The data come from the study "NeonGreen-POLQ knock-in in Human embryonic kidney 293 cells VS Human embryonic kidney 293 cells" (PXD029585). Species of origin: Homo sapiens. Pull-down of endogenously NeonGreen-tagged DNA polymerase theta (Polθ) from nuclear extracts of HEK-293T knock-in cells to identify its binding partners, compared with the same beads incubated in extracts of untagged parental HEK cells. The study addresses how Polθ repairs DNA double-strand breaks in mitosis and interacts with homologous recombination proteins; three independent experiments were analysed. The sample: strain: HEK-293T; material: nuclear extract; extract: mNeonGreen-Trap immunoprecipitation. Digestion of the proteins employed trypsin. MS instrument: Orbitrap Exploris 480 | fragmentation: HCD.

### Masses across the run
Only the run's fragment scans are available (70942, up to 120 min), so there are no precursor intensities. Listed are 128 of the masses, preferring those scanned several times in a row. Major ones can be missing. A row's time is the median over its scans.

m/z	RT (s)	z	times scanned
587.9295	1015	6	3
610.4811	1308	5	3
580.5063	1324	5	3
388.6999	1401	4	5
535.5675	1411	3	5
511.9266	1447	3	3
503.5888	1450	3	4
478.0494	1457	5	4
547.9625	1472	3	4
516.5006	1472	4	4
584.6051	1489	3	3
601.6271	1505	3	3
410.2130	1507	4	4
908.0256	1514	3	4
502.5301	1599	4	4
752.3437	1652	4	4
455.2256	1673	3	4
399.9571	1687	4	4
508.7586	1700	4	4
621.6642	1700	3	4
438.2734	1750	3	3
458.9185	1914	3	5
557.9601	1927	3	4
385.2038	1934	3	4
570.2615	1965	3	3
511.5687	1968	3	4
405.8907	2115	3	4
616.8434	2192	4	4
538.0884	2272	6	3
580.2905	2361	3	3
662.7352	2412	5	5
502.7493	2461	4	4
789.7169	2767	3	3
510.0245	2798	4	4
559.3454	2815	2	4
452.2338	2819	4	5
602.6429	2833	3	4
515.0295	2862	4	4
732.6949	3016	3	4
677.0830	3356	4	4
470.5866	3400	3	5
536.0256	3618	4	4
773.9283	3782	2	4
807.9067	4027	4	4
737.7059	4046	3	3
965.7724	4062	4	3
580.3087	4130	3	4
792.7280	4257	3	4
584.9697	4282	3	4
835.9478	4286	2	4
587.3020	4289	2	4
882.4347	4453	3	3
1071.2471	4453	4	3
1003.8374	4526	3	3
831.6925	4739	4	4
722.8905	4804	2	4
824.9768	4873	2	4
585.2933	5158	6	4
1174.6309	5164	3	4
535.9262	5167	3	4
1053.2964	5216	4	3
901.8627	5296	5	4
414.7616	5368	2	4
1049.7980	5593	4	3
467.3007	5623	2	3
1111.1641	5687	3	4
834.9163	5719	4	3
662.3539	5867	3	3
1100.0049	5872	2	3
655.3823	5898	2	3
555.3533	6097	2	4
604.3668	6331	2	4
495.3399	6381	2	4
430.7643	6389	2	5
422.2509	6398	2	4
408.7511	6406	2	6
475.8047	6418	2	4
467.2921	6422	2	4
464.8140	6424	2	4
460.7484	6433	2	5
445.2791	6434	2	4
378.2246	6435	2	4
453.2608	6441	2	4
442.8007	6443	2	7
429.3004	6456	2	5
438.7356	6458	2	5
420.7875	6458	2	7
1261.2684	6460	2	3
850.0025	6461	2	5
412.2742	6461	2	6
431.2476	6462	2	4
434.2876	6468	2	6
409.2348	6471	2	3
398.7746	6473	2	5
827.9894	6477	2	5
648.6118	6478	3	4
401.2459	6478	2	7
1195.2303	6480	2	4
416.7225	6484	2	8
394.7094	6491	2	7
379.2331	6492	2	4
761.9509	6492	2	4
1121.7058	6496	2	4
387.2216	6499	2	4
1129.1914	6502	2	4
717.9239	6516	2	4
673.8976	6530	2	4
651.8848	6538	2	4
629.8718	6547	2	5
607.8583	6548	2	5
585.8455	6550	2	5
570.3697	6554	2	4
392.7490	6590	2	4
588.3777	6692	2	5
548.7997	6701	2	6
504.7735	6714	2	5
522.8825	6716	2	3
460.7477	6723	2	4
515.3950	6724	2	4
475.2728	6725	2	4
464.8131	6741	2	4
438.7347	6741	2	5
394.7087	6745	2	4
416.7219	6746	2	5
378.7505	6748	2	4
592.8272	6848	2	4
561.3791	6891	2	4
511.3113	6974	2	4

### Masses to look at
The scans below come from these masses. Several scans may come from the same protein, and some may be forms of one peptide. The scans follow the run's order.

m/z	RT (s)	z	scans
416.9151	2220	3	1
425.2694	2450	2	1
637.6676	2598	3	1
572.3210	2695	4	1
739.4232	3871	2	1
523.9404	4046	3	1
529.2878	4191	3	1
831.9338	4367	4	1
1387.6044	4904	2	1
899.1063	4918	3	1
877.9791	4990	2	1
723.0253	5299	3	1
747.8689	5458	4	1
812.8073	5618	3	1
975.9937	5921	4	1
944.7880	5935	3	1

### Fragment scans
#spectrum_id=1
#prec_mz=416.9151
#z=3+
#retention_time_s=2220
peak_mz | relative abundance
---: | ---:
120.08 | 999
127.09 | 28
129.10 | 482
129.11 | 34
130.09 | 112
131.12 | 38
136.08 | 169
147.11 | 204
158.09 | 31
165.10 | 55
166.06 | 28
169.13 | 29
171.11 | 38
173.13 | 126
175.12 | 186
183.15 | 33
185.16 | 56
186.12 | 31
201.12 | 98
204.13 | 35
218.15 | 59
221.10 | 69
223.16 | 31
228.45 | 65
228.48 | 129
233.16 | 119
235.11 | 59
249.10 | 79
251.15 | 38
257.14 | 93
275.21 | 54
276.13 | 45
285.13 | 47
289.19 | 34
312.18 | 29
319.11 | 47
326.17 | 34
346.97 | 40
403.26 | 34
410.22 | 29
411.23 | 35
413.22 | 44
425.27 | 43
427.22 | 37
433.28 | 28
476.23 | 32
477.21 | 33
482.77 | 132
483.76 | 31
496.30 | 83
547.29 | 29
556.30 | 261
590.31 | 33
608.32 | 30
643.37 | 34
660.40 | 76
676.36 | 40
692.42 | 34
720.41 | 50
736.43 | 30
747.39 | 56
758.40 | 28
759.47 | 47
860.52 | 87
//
Annotation: 120.08 [immonium F] | 129.10 [y1-H2O] | 147.11 [y1] | 233.16 [a2] | 130.09 [y1-NH3] | 860.52 [y8] | 660.40 [y6] | 275.21 [y2] | 759.47 [y7]
Shortlist:
#1 IFQTVTNGLKK | 99%
From: Mis18-binding protein 1 (MIS18BP1, Q6P0N0)

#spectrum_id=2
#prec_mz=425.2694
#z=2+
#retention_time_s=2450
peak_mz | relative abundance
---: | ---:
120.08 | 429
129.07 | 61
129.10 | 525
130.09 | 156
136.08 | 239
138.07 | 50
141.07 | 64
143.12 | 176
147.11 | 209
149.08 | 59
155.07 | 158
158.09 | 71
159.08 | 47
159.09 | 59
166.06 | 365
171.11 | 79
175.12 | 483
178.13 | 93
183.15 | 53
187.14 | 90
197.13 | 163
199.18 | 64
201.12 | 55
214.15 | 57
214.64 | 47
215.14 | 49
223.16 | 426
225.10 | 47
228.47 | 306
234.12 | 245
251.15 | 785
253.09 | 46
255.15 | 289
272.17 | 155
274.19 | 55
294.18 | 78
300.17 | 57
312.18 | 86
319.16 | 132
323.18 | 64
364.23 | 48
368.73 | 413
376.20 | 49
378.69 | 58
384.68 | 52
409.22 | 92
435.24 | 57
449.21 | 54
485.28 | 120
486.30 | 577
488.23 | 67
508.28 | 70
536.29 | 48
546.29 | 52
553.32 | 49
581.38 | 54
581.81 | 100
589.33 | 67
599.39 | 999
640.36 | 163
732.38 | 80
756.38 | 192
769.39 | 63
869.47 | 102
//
Annotation: 599.39 [y5] | 251.15 [b2] | 486.30 [y4] | 175.12 [y1] | 223.16 [a2] | 368.73 [y6^2] | 255.15 [y2-NH3] | 197.13 [internal IT-H2O] | 272.17 [y2] | 187.14 [internal IT-CO] | 158.09 [y1-NH3] | 581.38 [y5-H2O] | 215.14 [internal IT] | 364.23 [b3]
Shortlist:
#1 LHITIPR | 98%
From: Mis18-binding protein 1 (MIS18BP1, Q6P0N0)

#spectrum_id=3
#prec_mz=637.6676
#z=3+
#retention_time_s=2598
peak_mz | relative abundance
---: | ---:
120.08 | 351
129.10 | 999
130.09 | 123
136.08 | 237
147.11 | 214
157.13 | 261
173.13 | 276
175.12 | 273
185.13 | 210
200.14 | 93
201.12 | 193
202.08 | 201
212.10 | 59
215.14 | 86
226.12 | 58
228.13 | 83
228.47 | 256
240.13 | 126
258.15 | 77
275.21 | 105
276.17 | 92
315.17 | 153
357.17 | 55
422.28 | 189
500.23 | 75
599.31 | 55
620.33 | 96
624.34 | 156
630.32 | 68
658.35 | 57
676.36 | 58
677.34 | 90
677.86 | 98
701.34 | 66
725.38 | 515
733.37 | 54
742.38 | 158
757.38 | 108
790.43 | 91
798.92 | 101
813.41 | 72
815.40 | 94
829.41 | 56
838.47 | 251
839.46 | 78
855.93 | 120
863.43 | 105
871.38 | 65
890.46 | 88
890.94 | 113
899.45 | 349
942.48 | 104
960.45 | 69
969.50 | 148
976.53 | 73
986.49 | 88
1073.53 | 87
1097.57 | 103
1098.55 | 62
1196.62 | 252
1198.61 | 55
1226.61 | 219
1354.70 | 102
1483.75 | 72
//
Annotation: 129.10 [y1-H2O] | 725.38 [y6] | 120.08 [immonium F] | 899.45 [y15^2] | 173.13 [a2] | 838.47 [y7] | 1226.61 [y10] | 147.11 [y1] | 202.08 [internal SN] | 201.12 [b2] | 422.28 [y3] | 742.38 [y12^2] | 624.34 [y5] | 315.17 [b3] | 969.50 [y8] | 240.13 [internal EK-H2O] | 130.09 [y1-NH3] | 855.93 [y14^2] | 890.94 [y15-NH3^2] | 275.21 [y2] | 942.48 [b8] | 1097.57 [y9] | 1354.70 [y11] | 798.92 [y13^2] | 677.86 [y11^2] | 200.14 [internal NL-CO] | 276.17 [internal FK] | 890.46 [y15-H2O^2] | 1073.53 [b9] | 215.14 [internal LT] | 228.13 [internal NL] | 258.15 [internal EK] | 1483.75 [y12] | 357.17 [internal NLE] | 733.37 [y12-H2O^2]
Shortlist:
#1 ISNLEKEQMLTSDFKK | 99%
From: Mis18-binding protein 1 (MIS18BP1, Q6P0N0)

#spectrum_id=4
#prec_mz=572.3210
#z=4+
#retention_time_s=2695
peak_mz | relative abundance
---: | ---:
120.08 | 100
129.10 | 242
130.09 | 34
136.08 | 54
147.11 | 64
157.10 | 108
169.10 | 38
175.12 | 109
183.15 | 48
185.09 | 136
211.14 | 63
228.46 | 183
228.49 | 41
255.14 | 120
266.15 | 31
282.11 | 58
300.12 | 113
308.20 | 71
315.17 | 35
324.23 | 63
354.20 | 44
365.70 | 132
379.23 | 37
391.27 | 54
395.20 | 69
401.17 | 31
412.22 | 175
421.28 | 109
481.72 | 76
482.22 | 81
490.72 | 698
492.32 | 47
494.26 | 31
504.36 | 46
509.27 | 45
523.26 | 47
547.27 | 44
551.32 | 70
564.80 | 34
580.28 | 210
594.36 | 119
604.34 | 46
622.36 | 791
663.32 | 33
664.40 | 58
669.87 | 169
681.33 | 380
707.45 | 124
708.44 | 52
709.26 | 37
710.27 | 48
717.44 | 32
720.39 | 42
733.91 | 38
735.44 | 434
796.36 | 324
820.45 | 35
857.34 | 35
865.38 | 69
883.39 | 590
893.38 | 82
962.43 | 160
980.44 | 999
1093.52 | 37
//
Annotation: 669.87 [y12^2] | 365.70 [y6^2] | 175.12 [y1] | 354.20 [b7^2] | 733.91 [y13^2] | 564.80 [y10^2]
Shortlist:
#1 KLAAGHELQPLAIVDQRPSSR | 90%
From: Gap junction alpha-1 protein (GJA1, P17302)
Looks chimeric with: KDAPPLLPSDTGQGYR (3+), giving 315.17 [b3] | 395.20 [y3] | 412.22 [b4] | 509.27 [b5] | 523.26 [y4] | 580.28 [y5] | 622.36 [b6] | 681.33 [y6] | 735.44 [b7] | 796.36 [y7] | 883.39 [y8] | 980.44 [y9] | 1093.52 [y10]

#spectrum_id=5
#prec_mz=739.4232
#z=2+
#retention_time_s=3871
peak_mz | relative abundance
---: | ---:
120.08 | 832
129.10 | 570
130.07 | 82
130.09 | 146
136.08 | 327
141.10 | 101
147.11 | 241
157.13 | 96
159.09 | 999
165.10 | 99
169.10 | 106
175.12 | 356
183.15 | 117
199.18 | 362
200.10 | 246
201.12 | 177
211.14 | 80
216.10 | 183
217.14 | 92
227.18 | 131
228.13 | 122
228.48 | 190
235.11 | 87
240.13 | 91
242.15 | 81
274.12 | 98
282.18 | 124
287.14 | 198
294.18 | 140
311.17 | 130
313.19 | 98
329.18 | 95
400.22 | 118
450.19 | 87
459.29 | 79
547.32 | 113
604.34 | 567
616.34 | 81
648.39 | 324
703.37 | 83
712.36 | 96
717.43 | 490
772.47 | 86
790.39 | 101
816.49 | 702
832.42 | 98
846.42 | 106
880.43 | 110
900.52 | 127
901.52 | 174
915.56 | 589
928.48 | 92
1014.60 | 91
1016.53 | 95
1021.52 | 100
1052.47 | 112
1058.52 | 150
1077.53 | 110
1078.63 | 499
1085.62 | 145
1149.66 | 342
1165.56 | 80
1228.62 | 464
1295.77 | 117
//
Annotation: 816.49 [y8] | 915.56 [y9] | 604.34 [y6] | 1078.63 [y10] | 717.43 [y7] | 175.12 [y1] | 1149.66 [y11] | 136.08 [immonium Y] | 287.14 [internal SQA] | 216.10 [internal GSA] | 201.12 [b2] | 311.17 [b3-H2O] | 400.22 [b4] | 547.32 [y5] | 329.18 [b3]
Shortlist:
#1 ISQAYVVLGSATLR | 99%
From: DnaJ homolog subfamily C member 30, mitochondrial (DNAJC30, Q96LL9)
Looks chimeric with: LLSTCGLVQSVELQEKPDLAESPKESR (4+), giving 227.18 [b2] | 616.34 [y5] | 703.37 [y6] | 832.42 [y7] | 1228.62 [y11]

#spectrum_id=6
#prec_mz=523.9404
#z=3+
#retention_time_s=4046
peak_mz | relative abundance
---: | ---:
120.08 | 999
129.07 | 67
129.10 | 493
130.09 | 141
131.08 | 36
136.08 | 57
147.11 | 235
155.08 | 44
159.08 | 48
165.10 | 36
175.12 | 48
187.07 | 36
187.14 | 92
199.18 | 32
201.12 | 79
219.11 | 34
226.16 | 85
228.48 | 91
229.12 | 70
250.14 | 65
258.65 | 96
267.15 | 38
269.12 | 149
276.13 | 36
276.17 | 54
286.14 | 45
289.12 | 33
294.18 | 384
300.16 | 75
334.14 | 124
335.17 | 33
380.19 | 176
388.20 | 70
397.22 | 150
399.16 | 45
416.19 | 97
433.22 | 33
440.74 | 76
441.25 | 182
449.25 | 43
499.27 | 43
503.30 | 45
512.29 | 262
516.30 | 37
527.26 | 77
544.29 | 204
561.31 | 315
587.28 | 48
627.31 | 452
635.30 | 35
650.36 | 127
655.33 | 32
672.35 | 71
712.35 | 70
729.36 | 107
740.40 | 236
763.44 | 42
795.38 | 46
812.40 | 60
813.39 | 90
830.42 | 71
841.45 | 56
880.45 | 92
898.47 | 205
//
Annotation: 120.08 [immonium F] | 129.10 [y1-H2O] | 627.31 [y5] | 294.18 [y2] | 512.29 [y4] | 740.40 [y6] | 147.11 [y1] | 898.47 [y8] | 544.29 [b5] | 441.25 [y3] | 380.19 [b4-NH3] | 397.22 [b4] | 269.12 [internal PGN] | 130.09 [y1-NH3] | 334.14 [internal DAF] | 729.36 [b7] | 416.19 [internal PGNF] | 880.45 [y8-H2O] | 813.39 [b8-NH3] | 226.16 [b2] | 201.12 [internal LD-CO] | 527.26 [b5-NH3] | 440.74 [y8-H2O^2] | 300.16 [internal LDA] | 830.42 [b8] | 672.35 [b6] | 229.12 [internal LD] | 712.35 [b13^2] | 812.40 [b8-H2O] | 841.45 [y7] | 276.17 [y2-H2O] | 159.08 [internal GT] | 155.08 [internal PG] | 516.30 [a5] | 276.13 [internal FQ] | 131.08 [internal GT-CO] | 187.07 [internal DA] | 219.11 [internal AF]
Shortlist:
#1 KPGNFQGTLDAFFK | 99%
From: Mitochondrial glutathione transporter SLC25A40 (SLC25A40, Q8TBP6)

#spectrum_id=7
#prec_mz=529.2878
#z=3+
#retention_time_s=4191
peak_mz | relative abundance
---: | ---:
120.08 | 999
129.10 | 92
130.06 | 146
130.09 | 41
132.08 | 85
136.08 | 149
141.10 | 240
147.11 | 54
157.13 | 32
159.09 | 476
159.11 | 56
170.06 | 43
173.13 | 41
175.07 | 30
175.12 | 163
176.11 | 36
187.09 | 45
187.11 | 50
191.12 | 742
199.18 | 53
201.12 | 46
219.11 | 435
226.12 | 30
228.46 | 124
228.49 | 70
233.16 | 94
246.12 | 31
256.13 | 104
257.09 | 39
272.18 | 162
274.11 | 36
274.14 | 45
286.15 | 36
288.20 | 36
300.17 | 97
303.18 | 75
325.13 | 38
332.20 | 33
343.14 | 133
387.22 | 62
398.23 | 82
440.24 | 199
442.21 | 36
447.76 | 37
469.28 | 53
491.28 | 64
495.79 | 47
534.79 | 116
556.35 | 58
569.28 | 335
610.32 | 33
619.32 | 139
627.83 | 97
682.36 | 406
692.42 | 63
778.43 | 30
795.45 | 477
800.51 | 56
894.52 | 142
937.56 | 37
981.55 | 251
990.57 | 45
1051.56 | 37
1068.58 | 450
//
Annotation: 120.08 [immonium F] | 191.12 [a2] | 795.45 [y6] | 159.09 [immonium W] | 1068.58 [y9] | 219.11 [b2] | 682.36 [y5] | 569.28 [y4] | 981.55 [y8] | 440.24 [y3] | 175.12 [y1] | 894.52 [y7] | 619.32 [y10-NH3^2] | 534.79 [y9^2] | 627.83 [y10^2] | 398.23 [y6^2] | 303.18 [y2] | 491.28 [y8^2] | 387.22 [internal SSVL] | 159.11 [internal SV-CO] | 187.11 [internal SV] | 447.76 [y7^2] | 286.15 [y2-NH3] | 332.20 [b3] | 175.07 [internal SS]
Shortlist:
#1 AFIWSSVLIEHQR | 99%
From: Zinc finger protein GLI4 (GLI4, P10075)

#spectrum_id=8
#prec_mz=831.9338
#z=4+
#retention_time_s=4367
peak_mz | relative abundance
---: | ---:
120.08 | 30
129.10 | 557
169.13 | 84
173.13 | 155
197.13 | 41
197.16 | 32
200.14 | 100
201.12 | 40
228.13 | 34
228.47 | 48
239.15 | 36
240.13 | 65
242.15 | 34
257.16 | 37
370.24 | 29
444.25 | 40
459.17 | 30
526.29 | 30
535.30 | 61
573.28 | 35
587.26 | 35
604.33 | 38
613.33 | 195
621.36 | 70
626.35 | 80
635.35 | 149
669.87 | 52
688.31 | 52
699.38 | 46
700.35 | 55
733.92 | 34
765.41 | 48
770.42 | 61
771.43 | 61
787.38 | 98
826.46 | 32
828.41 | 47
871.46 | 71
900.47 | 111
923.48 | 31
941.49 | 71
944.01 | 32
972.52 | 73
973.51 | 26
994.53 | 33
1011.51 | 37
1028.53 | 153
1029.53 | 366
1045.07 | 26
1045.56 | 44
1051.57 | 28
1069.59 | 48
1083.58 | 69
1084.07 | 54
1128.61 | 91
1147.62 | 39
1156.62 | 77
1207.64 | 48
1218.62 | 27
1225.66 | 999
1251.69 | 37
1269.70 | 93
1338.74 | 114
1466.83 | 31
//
Annotation: 129.10 [y1-H2O] | 200.14 [a2] | 941.49 [y27^3] | 771.43 [y7] | 228.13 [b2] | 994.53 [y19^2] | 944.01 [y18^2] | 120.08 [immonium F] | 1045.07 [y20^2]
Shortlist:
#1 NIFQSTMLTEATTSNSSLDISAIKPNKDGLK | 60%
From: Mis18-binding protein 1 (MIS18BP1, Q6P0N0), if the peptide is right
Looks chimeric with: SLKDEDVLQKLPVGTTATLYFR (3+), giving 201.12 [b2] | 444.25 [b4] | 688.31 [b6] | 699.38 [y5] | 770.42 [y6] | 787.38 [b7] | 871.46 [y7] | 900.47 [b8] | 972.52 [y8] | 1028.53 [b9] | 1029.53 [y9] | 1128.61 [y10] | 1156.62 [b10] | 1225.66 [y11] | 1269.70 [b11] | 1338.74 [y12] | 1466.83 [y13]

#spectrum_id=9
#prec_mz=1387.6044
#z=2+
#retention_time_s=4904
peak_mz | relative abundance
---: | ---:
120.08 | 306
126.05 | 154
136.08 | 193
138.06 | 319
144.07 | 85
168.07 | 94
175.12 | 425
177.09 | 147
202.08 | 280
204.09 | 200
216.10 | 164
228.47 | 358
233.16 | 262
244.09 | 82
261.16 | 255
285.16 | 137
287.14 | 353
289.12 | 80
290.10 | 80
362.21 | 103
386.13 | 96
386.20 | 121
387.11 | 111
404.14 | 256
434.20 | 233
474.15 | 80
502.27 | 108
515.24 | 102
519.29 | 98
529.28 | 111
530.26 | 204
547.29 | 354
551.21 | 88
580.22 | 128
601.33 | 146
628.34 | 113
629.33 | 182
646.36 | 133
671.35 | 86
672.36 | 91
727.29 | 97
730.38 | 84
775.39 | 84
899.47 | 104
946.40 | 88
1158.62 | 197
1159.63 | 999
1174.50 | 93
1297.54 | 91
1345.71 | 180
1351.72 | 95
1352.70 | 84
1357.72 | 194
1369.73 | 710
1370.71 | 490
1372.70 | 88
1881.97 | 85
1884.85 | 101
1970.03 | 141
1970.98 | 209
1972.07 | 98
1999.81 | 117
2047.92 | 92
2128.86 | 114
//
Annotation: 547.29 [b5] | 287.14 [internal TNA] | 120.08 [immonium F] | 233.16 [a2] | 404.14 [internal SNSD] | 261.16 [b2] | 434.20 [internal FTNA] | 530.26 [b5-NH3] | 136.08 [immonium Y] | 629.33 [b6-NH3] | 177.09 [y2] | 285.16 [internal NAV] | 646.36 [b6] | 580.22 [y6] | 386.20 [internal TNAV] | 628.34 [b6-H2O] | 529.28 [b5-H2O] | 362.21 [b3] | 519.29 [a5] | 727.29 [y7] | 775.39 [b7] | 289.12 [internal SNS] | 290.10 [internal SDS]
Shortlist:
#1 LFTNAVESLDEEEKDYYFSNSDSA at M+1 | 90%
From: Mis18-binding protein 1 (MIS18BP1, Q6P0N0)

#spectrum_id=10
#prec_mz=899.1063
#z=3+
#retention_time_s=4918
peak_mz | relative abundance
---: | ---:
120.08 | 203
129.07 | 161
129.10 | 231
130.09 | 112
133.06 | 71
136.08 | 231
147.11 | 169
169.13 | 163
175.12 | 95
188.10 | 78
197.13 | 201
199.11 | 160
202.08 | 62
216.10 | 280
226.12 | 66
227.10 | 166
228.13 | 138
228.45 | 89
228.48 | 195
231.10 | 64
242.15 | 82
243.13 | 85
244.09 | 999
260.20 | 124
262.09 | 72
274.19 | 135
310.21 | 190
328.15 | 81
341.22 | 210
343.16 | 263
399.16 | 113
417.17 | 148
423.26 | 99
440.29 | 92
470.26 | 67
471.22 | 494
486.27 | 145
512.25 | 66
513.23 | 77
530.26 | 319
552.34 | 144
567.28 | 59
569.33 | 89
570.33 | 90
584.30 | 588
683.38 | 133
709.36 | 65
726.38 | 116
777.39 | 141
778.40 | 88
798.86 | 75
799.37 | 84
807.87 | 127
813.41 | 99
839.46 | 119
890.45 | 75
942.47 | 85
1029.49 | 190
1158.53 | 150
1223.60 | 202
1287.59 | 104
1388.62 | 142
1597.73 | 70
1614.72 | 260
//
Annotation: 530.26 [b5] | 216.10 [b2] | 1614.72 [y13] | 136.08 [immonium Y] | 129.10 [y1-H2O] | 120.08 [immonium F] | 1029.49 [y8] | 310.21 [internal IPV] | 147.11 [y1] | 1158.53 [y9] | 417.17 [b4] | 552.34 [internal PVILE] | 1388.62 [y11] | 807.87 [y13^2] | 260.20 [y2] | 839.46 [b8] | 726.38 [b7] | 399.16 [b4-H2O] | 130.09 [y1-NH3] | 1287.59 [y10] | 813.41 [y6] | 423.26 [y3] | 570.33 [y4] | 942.47 [y7] | 799.37 [y13-H2O^2 13C] | 328.15 [internal PET] | 188.10 [a2] | 513.23 [b5-NH3] | 798.86 [y13-H2O^2] | 512.25 [b5-H2O]
Shortlist:
#1 NTSNIPVILEPETEESENEFYIK | 99%
From: Mis18-binding protein 1 (MIS18BP1, Q6P0N0)

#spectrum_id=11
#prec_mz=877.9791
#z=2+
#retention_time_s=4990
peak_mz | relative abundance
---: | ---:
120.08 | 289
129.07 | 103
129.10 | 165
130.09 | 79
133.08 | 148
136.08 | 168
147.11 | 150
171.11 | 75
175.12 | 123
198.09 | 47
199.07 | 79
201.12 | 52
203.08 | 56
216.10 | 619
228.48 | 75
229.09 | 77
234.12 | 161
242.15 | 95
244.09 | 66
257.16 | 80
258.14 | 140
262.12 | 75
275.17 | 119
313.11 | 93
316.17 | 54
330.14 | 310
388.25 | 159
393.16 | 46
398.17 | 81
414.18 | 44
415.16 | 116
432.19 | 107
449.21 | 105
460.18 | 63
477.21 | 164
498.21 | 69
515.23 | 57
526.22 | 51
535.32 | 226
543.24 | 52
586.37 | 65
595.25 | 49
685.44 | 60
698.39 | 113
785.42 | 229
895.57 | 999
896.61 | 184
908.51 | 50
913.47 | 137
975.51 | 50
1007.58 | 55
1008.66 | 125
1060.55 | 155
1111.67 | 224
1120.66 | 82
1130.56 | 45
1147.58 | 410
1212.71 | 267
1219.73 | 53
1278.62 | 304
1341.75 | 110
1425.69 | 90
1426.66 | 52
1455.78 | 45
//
Annotation: 895.57 [y9] | 1212.71 [y12] | 1111.67 [y11] | 1008.66 [y10] | 175.12 [y1] | 1341.75 [y13] | 242.15 [internal AGI] | 171.11 [b2] | 586.37 [y6] | 685.44 [y7] | 543.24 [b5] | 526.22 [b5-NH3] | 1455.78 [y14]
Shortlist:
#1 LGENETCIPIVAGIVAR | 99%
From: Mitochondrial glutathione transporter SLC25A40 (SLC25A40, Q8TBP6)
Looks chimeric with: TNNFMSFQSYFLQK (2+), giving 147.11 [y1] | 216.10 [b2] | 275.17 [y2] | 330.14 [b3] | 388.25 [y3] | 477.21 [b4] | 535.32 [y4] | 698.39 [y5] | 785.42 [y6] | 913.47 [y7] | 1060.55 [y8] | 1147.58 [y9] | 1278.62 [y10] | 1425.69 [y11]

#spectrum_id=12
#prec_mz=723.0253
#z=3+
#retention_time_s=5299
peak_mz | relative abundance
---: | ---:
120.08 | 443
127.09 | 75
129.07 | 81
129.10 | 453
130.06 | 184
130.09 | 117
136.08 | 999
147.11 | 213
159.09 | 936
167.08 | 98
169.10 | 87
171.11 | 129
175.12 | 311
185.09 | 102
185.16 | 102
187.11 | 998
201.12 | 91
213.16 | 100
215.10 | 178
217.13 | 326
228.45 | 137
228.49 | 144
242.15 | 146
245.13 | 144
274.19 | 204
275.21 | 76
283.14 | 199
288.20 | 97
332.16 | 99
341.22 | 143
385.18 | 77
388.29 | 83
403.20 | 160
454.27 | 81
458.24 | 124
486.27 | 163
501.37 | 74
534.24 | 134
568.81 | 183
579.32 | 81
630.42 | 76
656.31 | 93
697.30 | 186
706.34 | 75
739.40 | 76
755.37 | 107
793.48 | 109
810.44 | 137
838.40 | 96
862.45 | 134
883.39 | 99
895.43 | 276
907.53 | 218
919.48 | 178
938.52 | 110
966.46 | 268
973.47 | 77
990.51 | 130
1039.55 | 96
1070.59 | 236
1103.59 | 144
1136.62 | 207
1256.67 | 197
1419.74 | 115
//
Annotation: 136.08 [immonium Y] | 187.11 [a2] | 159.09 [immonium W] | 129.10 [y1-H2O] | 120.08 [immonium F] | 217.13 [internal PF-CO] | 1070.59 [y8] | 907.53 [y7] | 147.11 [y1] | 1256.67 [y9] | 697.30 [internal PFSAMY] | 215.10 [b2] | 403.20 [internal PFSA] | 245.13 [internal PF] | 534.24 [internal PFSAM] | 130.09 [y1-NH3] | 1419.74 [y10] | 793.48 [y6] | 332.16 [internal PFS] | 388.29 [y3] | 454.27 [y7^2] | 275.21 [y2] | 630.42 [y5] | 501.37 [y4]
Shortlist:
#1 DVPFSAMYWYNYEILKK | 99%
From: Mitochondrial glutathione transporter SLC25A40 (SLC25A40, Q8TBP6)

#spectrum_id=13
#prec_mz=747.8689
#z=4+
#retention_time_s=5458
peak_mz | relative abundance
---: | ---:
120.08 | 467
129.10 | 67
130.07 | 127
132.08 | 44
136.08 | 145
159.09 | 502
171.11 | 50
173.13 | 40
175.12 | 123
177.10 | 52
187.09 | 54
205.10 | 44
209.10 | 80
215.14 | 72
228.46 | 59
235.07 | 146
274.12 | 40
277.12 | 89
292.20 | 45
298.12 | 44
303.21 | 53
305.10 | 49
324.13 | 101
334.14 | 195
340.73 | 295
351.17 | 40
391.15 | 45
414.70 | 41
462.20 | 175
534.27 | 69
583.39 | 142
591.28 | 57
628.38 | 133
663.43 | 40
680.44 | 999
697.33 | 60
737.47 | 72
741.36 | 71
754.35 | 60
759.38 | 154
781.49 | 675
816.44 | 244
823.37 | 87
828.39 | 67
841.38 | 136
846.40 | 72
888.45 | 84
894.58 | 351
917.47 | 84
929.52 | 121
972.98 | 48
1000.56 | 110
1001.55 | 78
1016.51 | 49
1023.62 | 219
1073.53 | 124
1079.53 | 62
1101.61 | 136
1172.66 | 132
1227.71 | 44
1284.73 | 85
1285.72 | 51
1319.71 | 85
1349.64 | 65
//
Annotation: 159.09 [immonium W] | 120.08 [immonium F] | 816.44 [y7] | 136.08 [immonium Y] | 841.38 [b8] | 1101.61 [y10] | 628.38 [y5] | 1172.66 [y11] | 175.12 [y1] | 929.52 [y8] | 1000.56 [y9] | 324.13 [b3] | 823.37 [b8-H2O] | 1319.71 [y12] | 917.47 [y17^2] | 209.10 [b2] | 534.27 [b5] | 697.33 [b6] | 754.35 [b7] | 303.21 [y2] | 972.98 [y18-NH3^2]
Shortlist:
#1 AHDPLYGSWQGGVDWFATAIGMPVEKR | 99%
From: Major facilitator superfamily domain-containing protein 10 (MFSD10, Q14728)

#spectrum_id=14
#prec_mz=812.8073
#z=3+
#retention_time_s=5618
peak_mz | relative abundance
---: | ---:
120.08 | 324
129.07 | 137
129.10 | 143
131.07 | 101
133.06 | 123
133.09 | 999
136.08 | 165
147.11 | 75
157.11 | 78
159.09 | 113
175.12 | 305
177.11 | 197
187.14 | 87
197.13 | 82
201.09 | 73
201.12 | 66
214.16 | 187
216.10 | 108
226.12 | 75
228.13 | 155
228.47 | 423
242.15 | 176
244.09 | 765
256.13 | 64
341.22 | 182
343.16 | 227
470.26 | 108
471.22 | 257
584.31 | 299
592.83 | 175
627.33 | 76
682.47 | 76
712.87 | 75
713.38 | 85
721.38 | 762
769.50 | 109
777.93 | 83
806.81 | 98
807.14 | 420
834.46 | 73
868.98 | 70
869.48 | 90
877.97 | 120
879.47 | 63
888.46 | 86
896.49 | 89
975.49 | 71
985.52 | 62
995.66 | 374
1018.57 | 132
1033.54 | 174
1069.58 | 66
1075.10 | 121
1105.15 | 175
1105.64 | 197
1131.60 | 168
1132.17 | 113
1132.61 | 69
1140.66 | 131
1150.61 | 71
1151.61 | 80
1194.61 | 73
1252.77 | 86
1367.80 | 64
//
Annotation: 721.38 [b14^2] | 807.14 [parent-NH3^3] | 995.66 [y9] | 120.08 [immonium F] | 175.12 [y1] | 584.31 [b11-NH3^2] | 242.15 [internal ALG] | 592.83 [b11^2] | 1105.15 [y21^2] | 1018.57 [b20^2] | 1140.66 [y22^2] | 1075.10 [b21^2] | 877.97 [b17^2] | 769.50 [y7] | 806.81 [parent-H2O^3] | 869.48 [b17-NH3^2] | 896.49 [b9-NH3] | 1252.77 [y12] | 777.93 [b15^2] | 157.11 [y1-H2O] | 682.47 [y6] | 712.87 [b14-NH3^2] | 834.46 [b16^2] | 868.98 [b17-H2O^2] | 256.13 [internal APS] | 1367.80 [y13]
Shortlist:
#1 RAPSIALGFRDAADLLSPLALLR | 99%
From: Major facilitator superfamily domain-containing protein 10 (MFSD10, Q14728)

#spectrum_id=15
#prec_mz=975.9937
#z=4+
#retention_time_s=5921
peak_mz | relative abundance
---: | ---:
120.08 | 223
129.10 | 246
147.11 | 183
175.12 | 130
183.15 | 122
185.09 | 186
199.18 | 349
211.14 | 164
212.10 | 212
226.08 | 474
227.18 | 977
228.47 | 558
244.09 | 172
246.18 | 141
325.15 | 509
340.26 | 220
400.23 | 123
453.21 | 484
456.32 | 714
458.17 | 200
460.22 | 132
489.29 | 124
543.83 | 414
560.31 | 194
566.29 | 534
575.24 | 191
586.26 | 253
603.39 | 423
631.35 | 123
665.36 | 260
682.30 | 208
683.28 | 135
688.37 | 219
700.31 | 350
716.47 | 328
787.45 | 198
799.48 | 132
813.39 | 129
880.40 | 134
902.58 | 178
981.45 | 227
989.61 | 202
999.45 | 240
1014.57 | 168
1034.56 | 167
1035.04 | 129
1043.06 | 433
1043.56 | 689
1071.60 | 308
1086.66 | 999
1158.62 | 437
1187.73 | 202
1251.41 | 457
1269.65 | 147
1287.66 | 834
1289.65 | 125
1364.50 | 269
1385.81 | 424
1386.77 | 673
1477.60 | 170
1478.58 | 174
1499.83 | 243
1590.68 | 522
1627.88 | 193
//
Annotation: 1086.66 [y10] | 227.18 [b2] | 456.32 [y4] | 1043.56 [y19^2 13C] | 1590.68 [b14] | 1043.06 [y19^2] | 1385.81 [y13] | 603.39 [y5] | 543.83 [y10^2] | 700.31 [internal PNMDKN] | 199.18 [a2] | 716.47 [y6] | 586.26 [internal PNMDK] | 129.10 [y1-H2O] | 1499.83 [y14] | 120.08 [immonium F] | 340.26 [b3] | 989.61 [y9] | 458.17 [internal PNMD] | 575.24 [internal PSFQD] | 147.11 [y1] | 902.58 [y8] | 246.18 [y2] | 460.22 [internal PSFQ]
Shortlist:
#1 ILLPSFQDSEDDDDILPNMDKNPTTPSSVIFPLVK | 90%
From: Mis18-binding protein 1 (MIS18BP1, Q6P0N0)

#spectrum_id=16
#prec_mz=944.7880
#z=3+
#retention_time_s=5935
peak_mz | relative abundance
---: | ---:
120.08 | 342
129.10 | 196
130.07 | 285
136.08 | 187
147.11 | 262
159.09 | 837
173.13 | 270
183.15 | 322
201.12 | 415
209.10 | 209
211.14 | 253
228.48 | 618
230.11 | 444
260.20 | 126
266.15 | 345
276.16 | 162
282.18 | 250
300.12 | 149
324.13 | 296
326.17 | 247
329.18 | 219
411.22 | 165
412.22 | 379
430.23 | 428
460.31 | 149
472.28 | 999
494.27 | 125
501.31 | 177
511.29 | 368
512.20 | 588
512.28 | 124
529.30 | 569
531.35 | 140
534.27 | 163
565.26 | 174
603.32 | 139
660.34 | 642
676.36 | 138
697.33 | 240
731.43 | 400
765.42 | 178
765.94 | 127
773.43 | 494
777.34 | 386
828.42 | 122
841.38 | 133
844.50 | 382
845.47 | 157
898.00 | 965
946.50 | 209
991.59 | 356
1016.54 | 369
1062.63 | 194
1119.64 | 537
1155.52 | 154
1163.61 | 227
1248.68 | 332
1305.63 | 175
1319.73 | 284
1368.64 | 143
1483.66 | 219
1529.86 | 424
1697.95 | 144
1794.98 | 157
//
Relative to scan 13, the neutral mass is about 156.10 Da lighter. Recurring here: that scan's b2, b3, b5, b6 and b8. Moved by the same mass: scan 13's y2 to 147.11 (y1 here), y5 to 472.28 (y4 here), y7 to 660.34 (y6 here), y8 to 773.43 (y7 here), y11 to 1016.54 (y10 here).
Annotation: 472.28 [y4] | 159.09 [immonium W] | 660.34 [y6] | 773.43 [y7] | 1016.54 [y10] | 120.08 [immonium F] | 324.13 [b3] | 147.11 [y1] | 326.17 [internal DPL] | 697.33 [b6] | 1163.61 [y11] | 1483.66 [b14] | 209.10 [b2] | 129.10 [y1-H2O] | 136.08 [immonium Y] | 534.27 [b5] | 276.16 [y2] | 1155.52 [b10] | 1368.64 [b13] | 841.38 [b8]
Shortlist:
#1 AHDPLYGSWQGGVDWFATAIGMPVEK | 99%
From: Major facilitator superfamily domain-containing protein 10 (MFSD10, Q14728)
Looks chimeric with: TVTQVPSDPDPPAPLAEGAFLAEASLLK (3+), giving 201.12 [b2] | 260.20 [y2] | 430.23 [b4] | 460.31 [y4] | 529.30 [b5] | 531.35 [y5] | 731.43 [y7] | 991.59 [y9] | 1062.63 [y10] | 1119.64 [y11] | 1248.68 [y12] | 1305.63 [b13] | 1319.73 [y13] | 1529.86 [y15] | 1697.95 [y17]

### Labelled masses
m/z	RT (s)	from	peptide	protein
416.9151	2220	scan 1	IFQTVTNGLKK	MIS18BP1
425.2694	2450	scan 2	LHITIPR	MIS18BP1
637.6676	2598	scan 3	ISNLEKEQMLTSDFKK	MIS18BP1
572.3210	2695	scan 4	KLAAGHELQPLAIVDQRPSSR	GJA1
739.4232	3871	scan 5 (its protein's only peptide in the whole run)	ISQAYVVLGSATLR	DNAJC30 (rests on one peptide)
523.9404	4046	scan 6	KPGNFQGTLDAFFK	SLC25A40
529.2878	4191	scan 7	AFIWSSVLIEHQR	GLI4
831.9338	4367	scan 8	NIFQSTMLTEATTSNSSLDISAIKPNKDGLK (uncertain)	MIS18BP1, if the peptide is right
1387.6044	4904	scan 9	LFTNAVESLDEEEKDYYFSNSDSA at M+1	MIS18BP1
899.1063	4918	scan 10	NTSNIPVILEPETEESENEFYIK	MIS18BP1
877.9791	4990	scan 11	LGENETCIPIVAGIVAR	SLC25A40
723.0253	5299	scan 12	DVPFSAMYWYNYEILKK	SLC25A40
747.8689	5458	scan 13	AHDPLYGSWQGGVDWFATAIGMPVEKR	MFSD10
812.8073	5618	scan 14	RAPSIALGFRDAADLLSPLALLR	MFSD10
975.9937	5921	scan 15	ILLPSFQDSEDDDDILPNMDKNPTTPSSVIFPLVK	MIS18BP1
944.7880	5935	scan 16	AHDPLYGSWQGGVDWFATAIGMPVEK	MFSD10

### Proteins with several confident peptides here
- Scans 1, 2, 3, 9, 10 and 15: 6 peptides of Mis18-binding protein 1 (MIS18BP1, Q6P0N0). These scans cover residues 349-355, 369-379, 728-743, 809-831, 1000-1034 and 1109-1132 of its 1132 residues. Scan 8 may belong here too.
- Scans 6, 11 and 12: 3 peptides of Mitochondrial glutathione transporter SLC25A40 (SLC25A40, Q8TBP6). These scans cover residues 80-93, 136-152 and 206-222 of its 338 residues.
- Scans 13, 14 and 16: 3 peptides of Major facilitator superfamily domain-containing protein 10 (MFSD10, Q14728). These scans cover residues 56-82 and 231-253 of its 455 residues.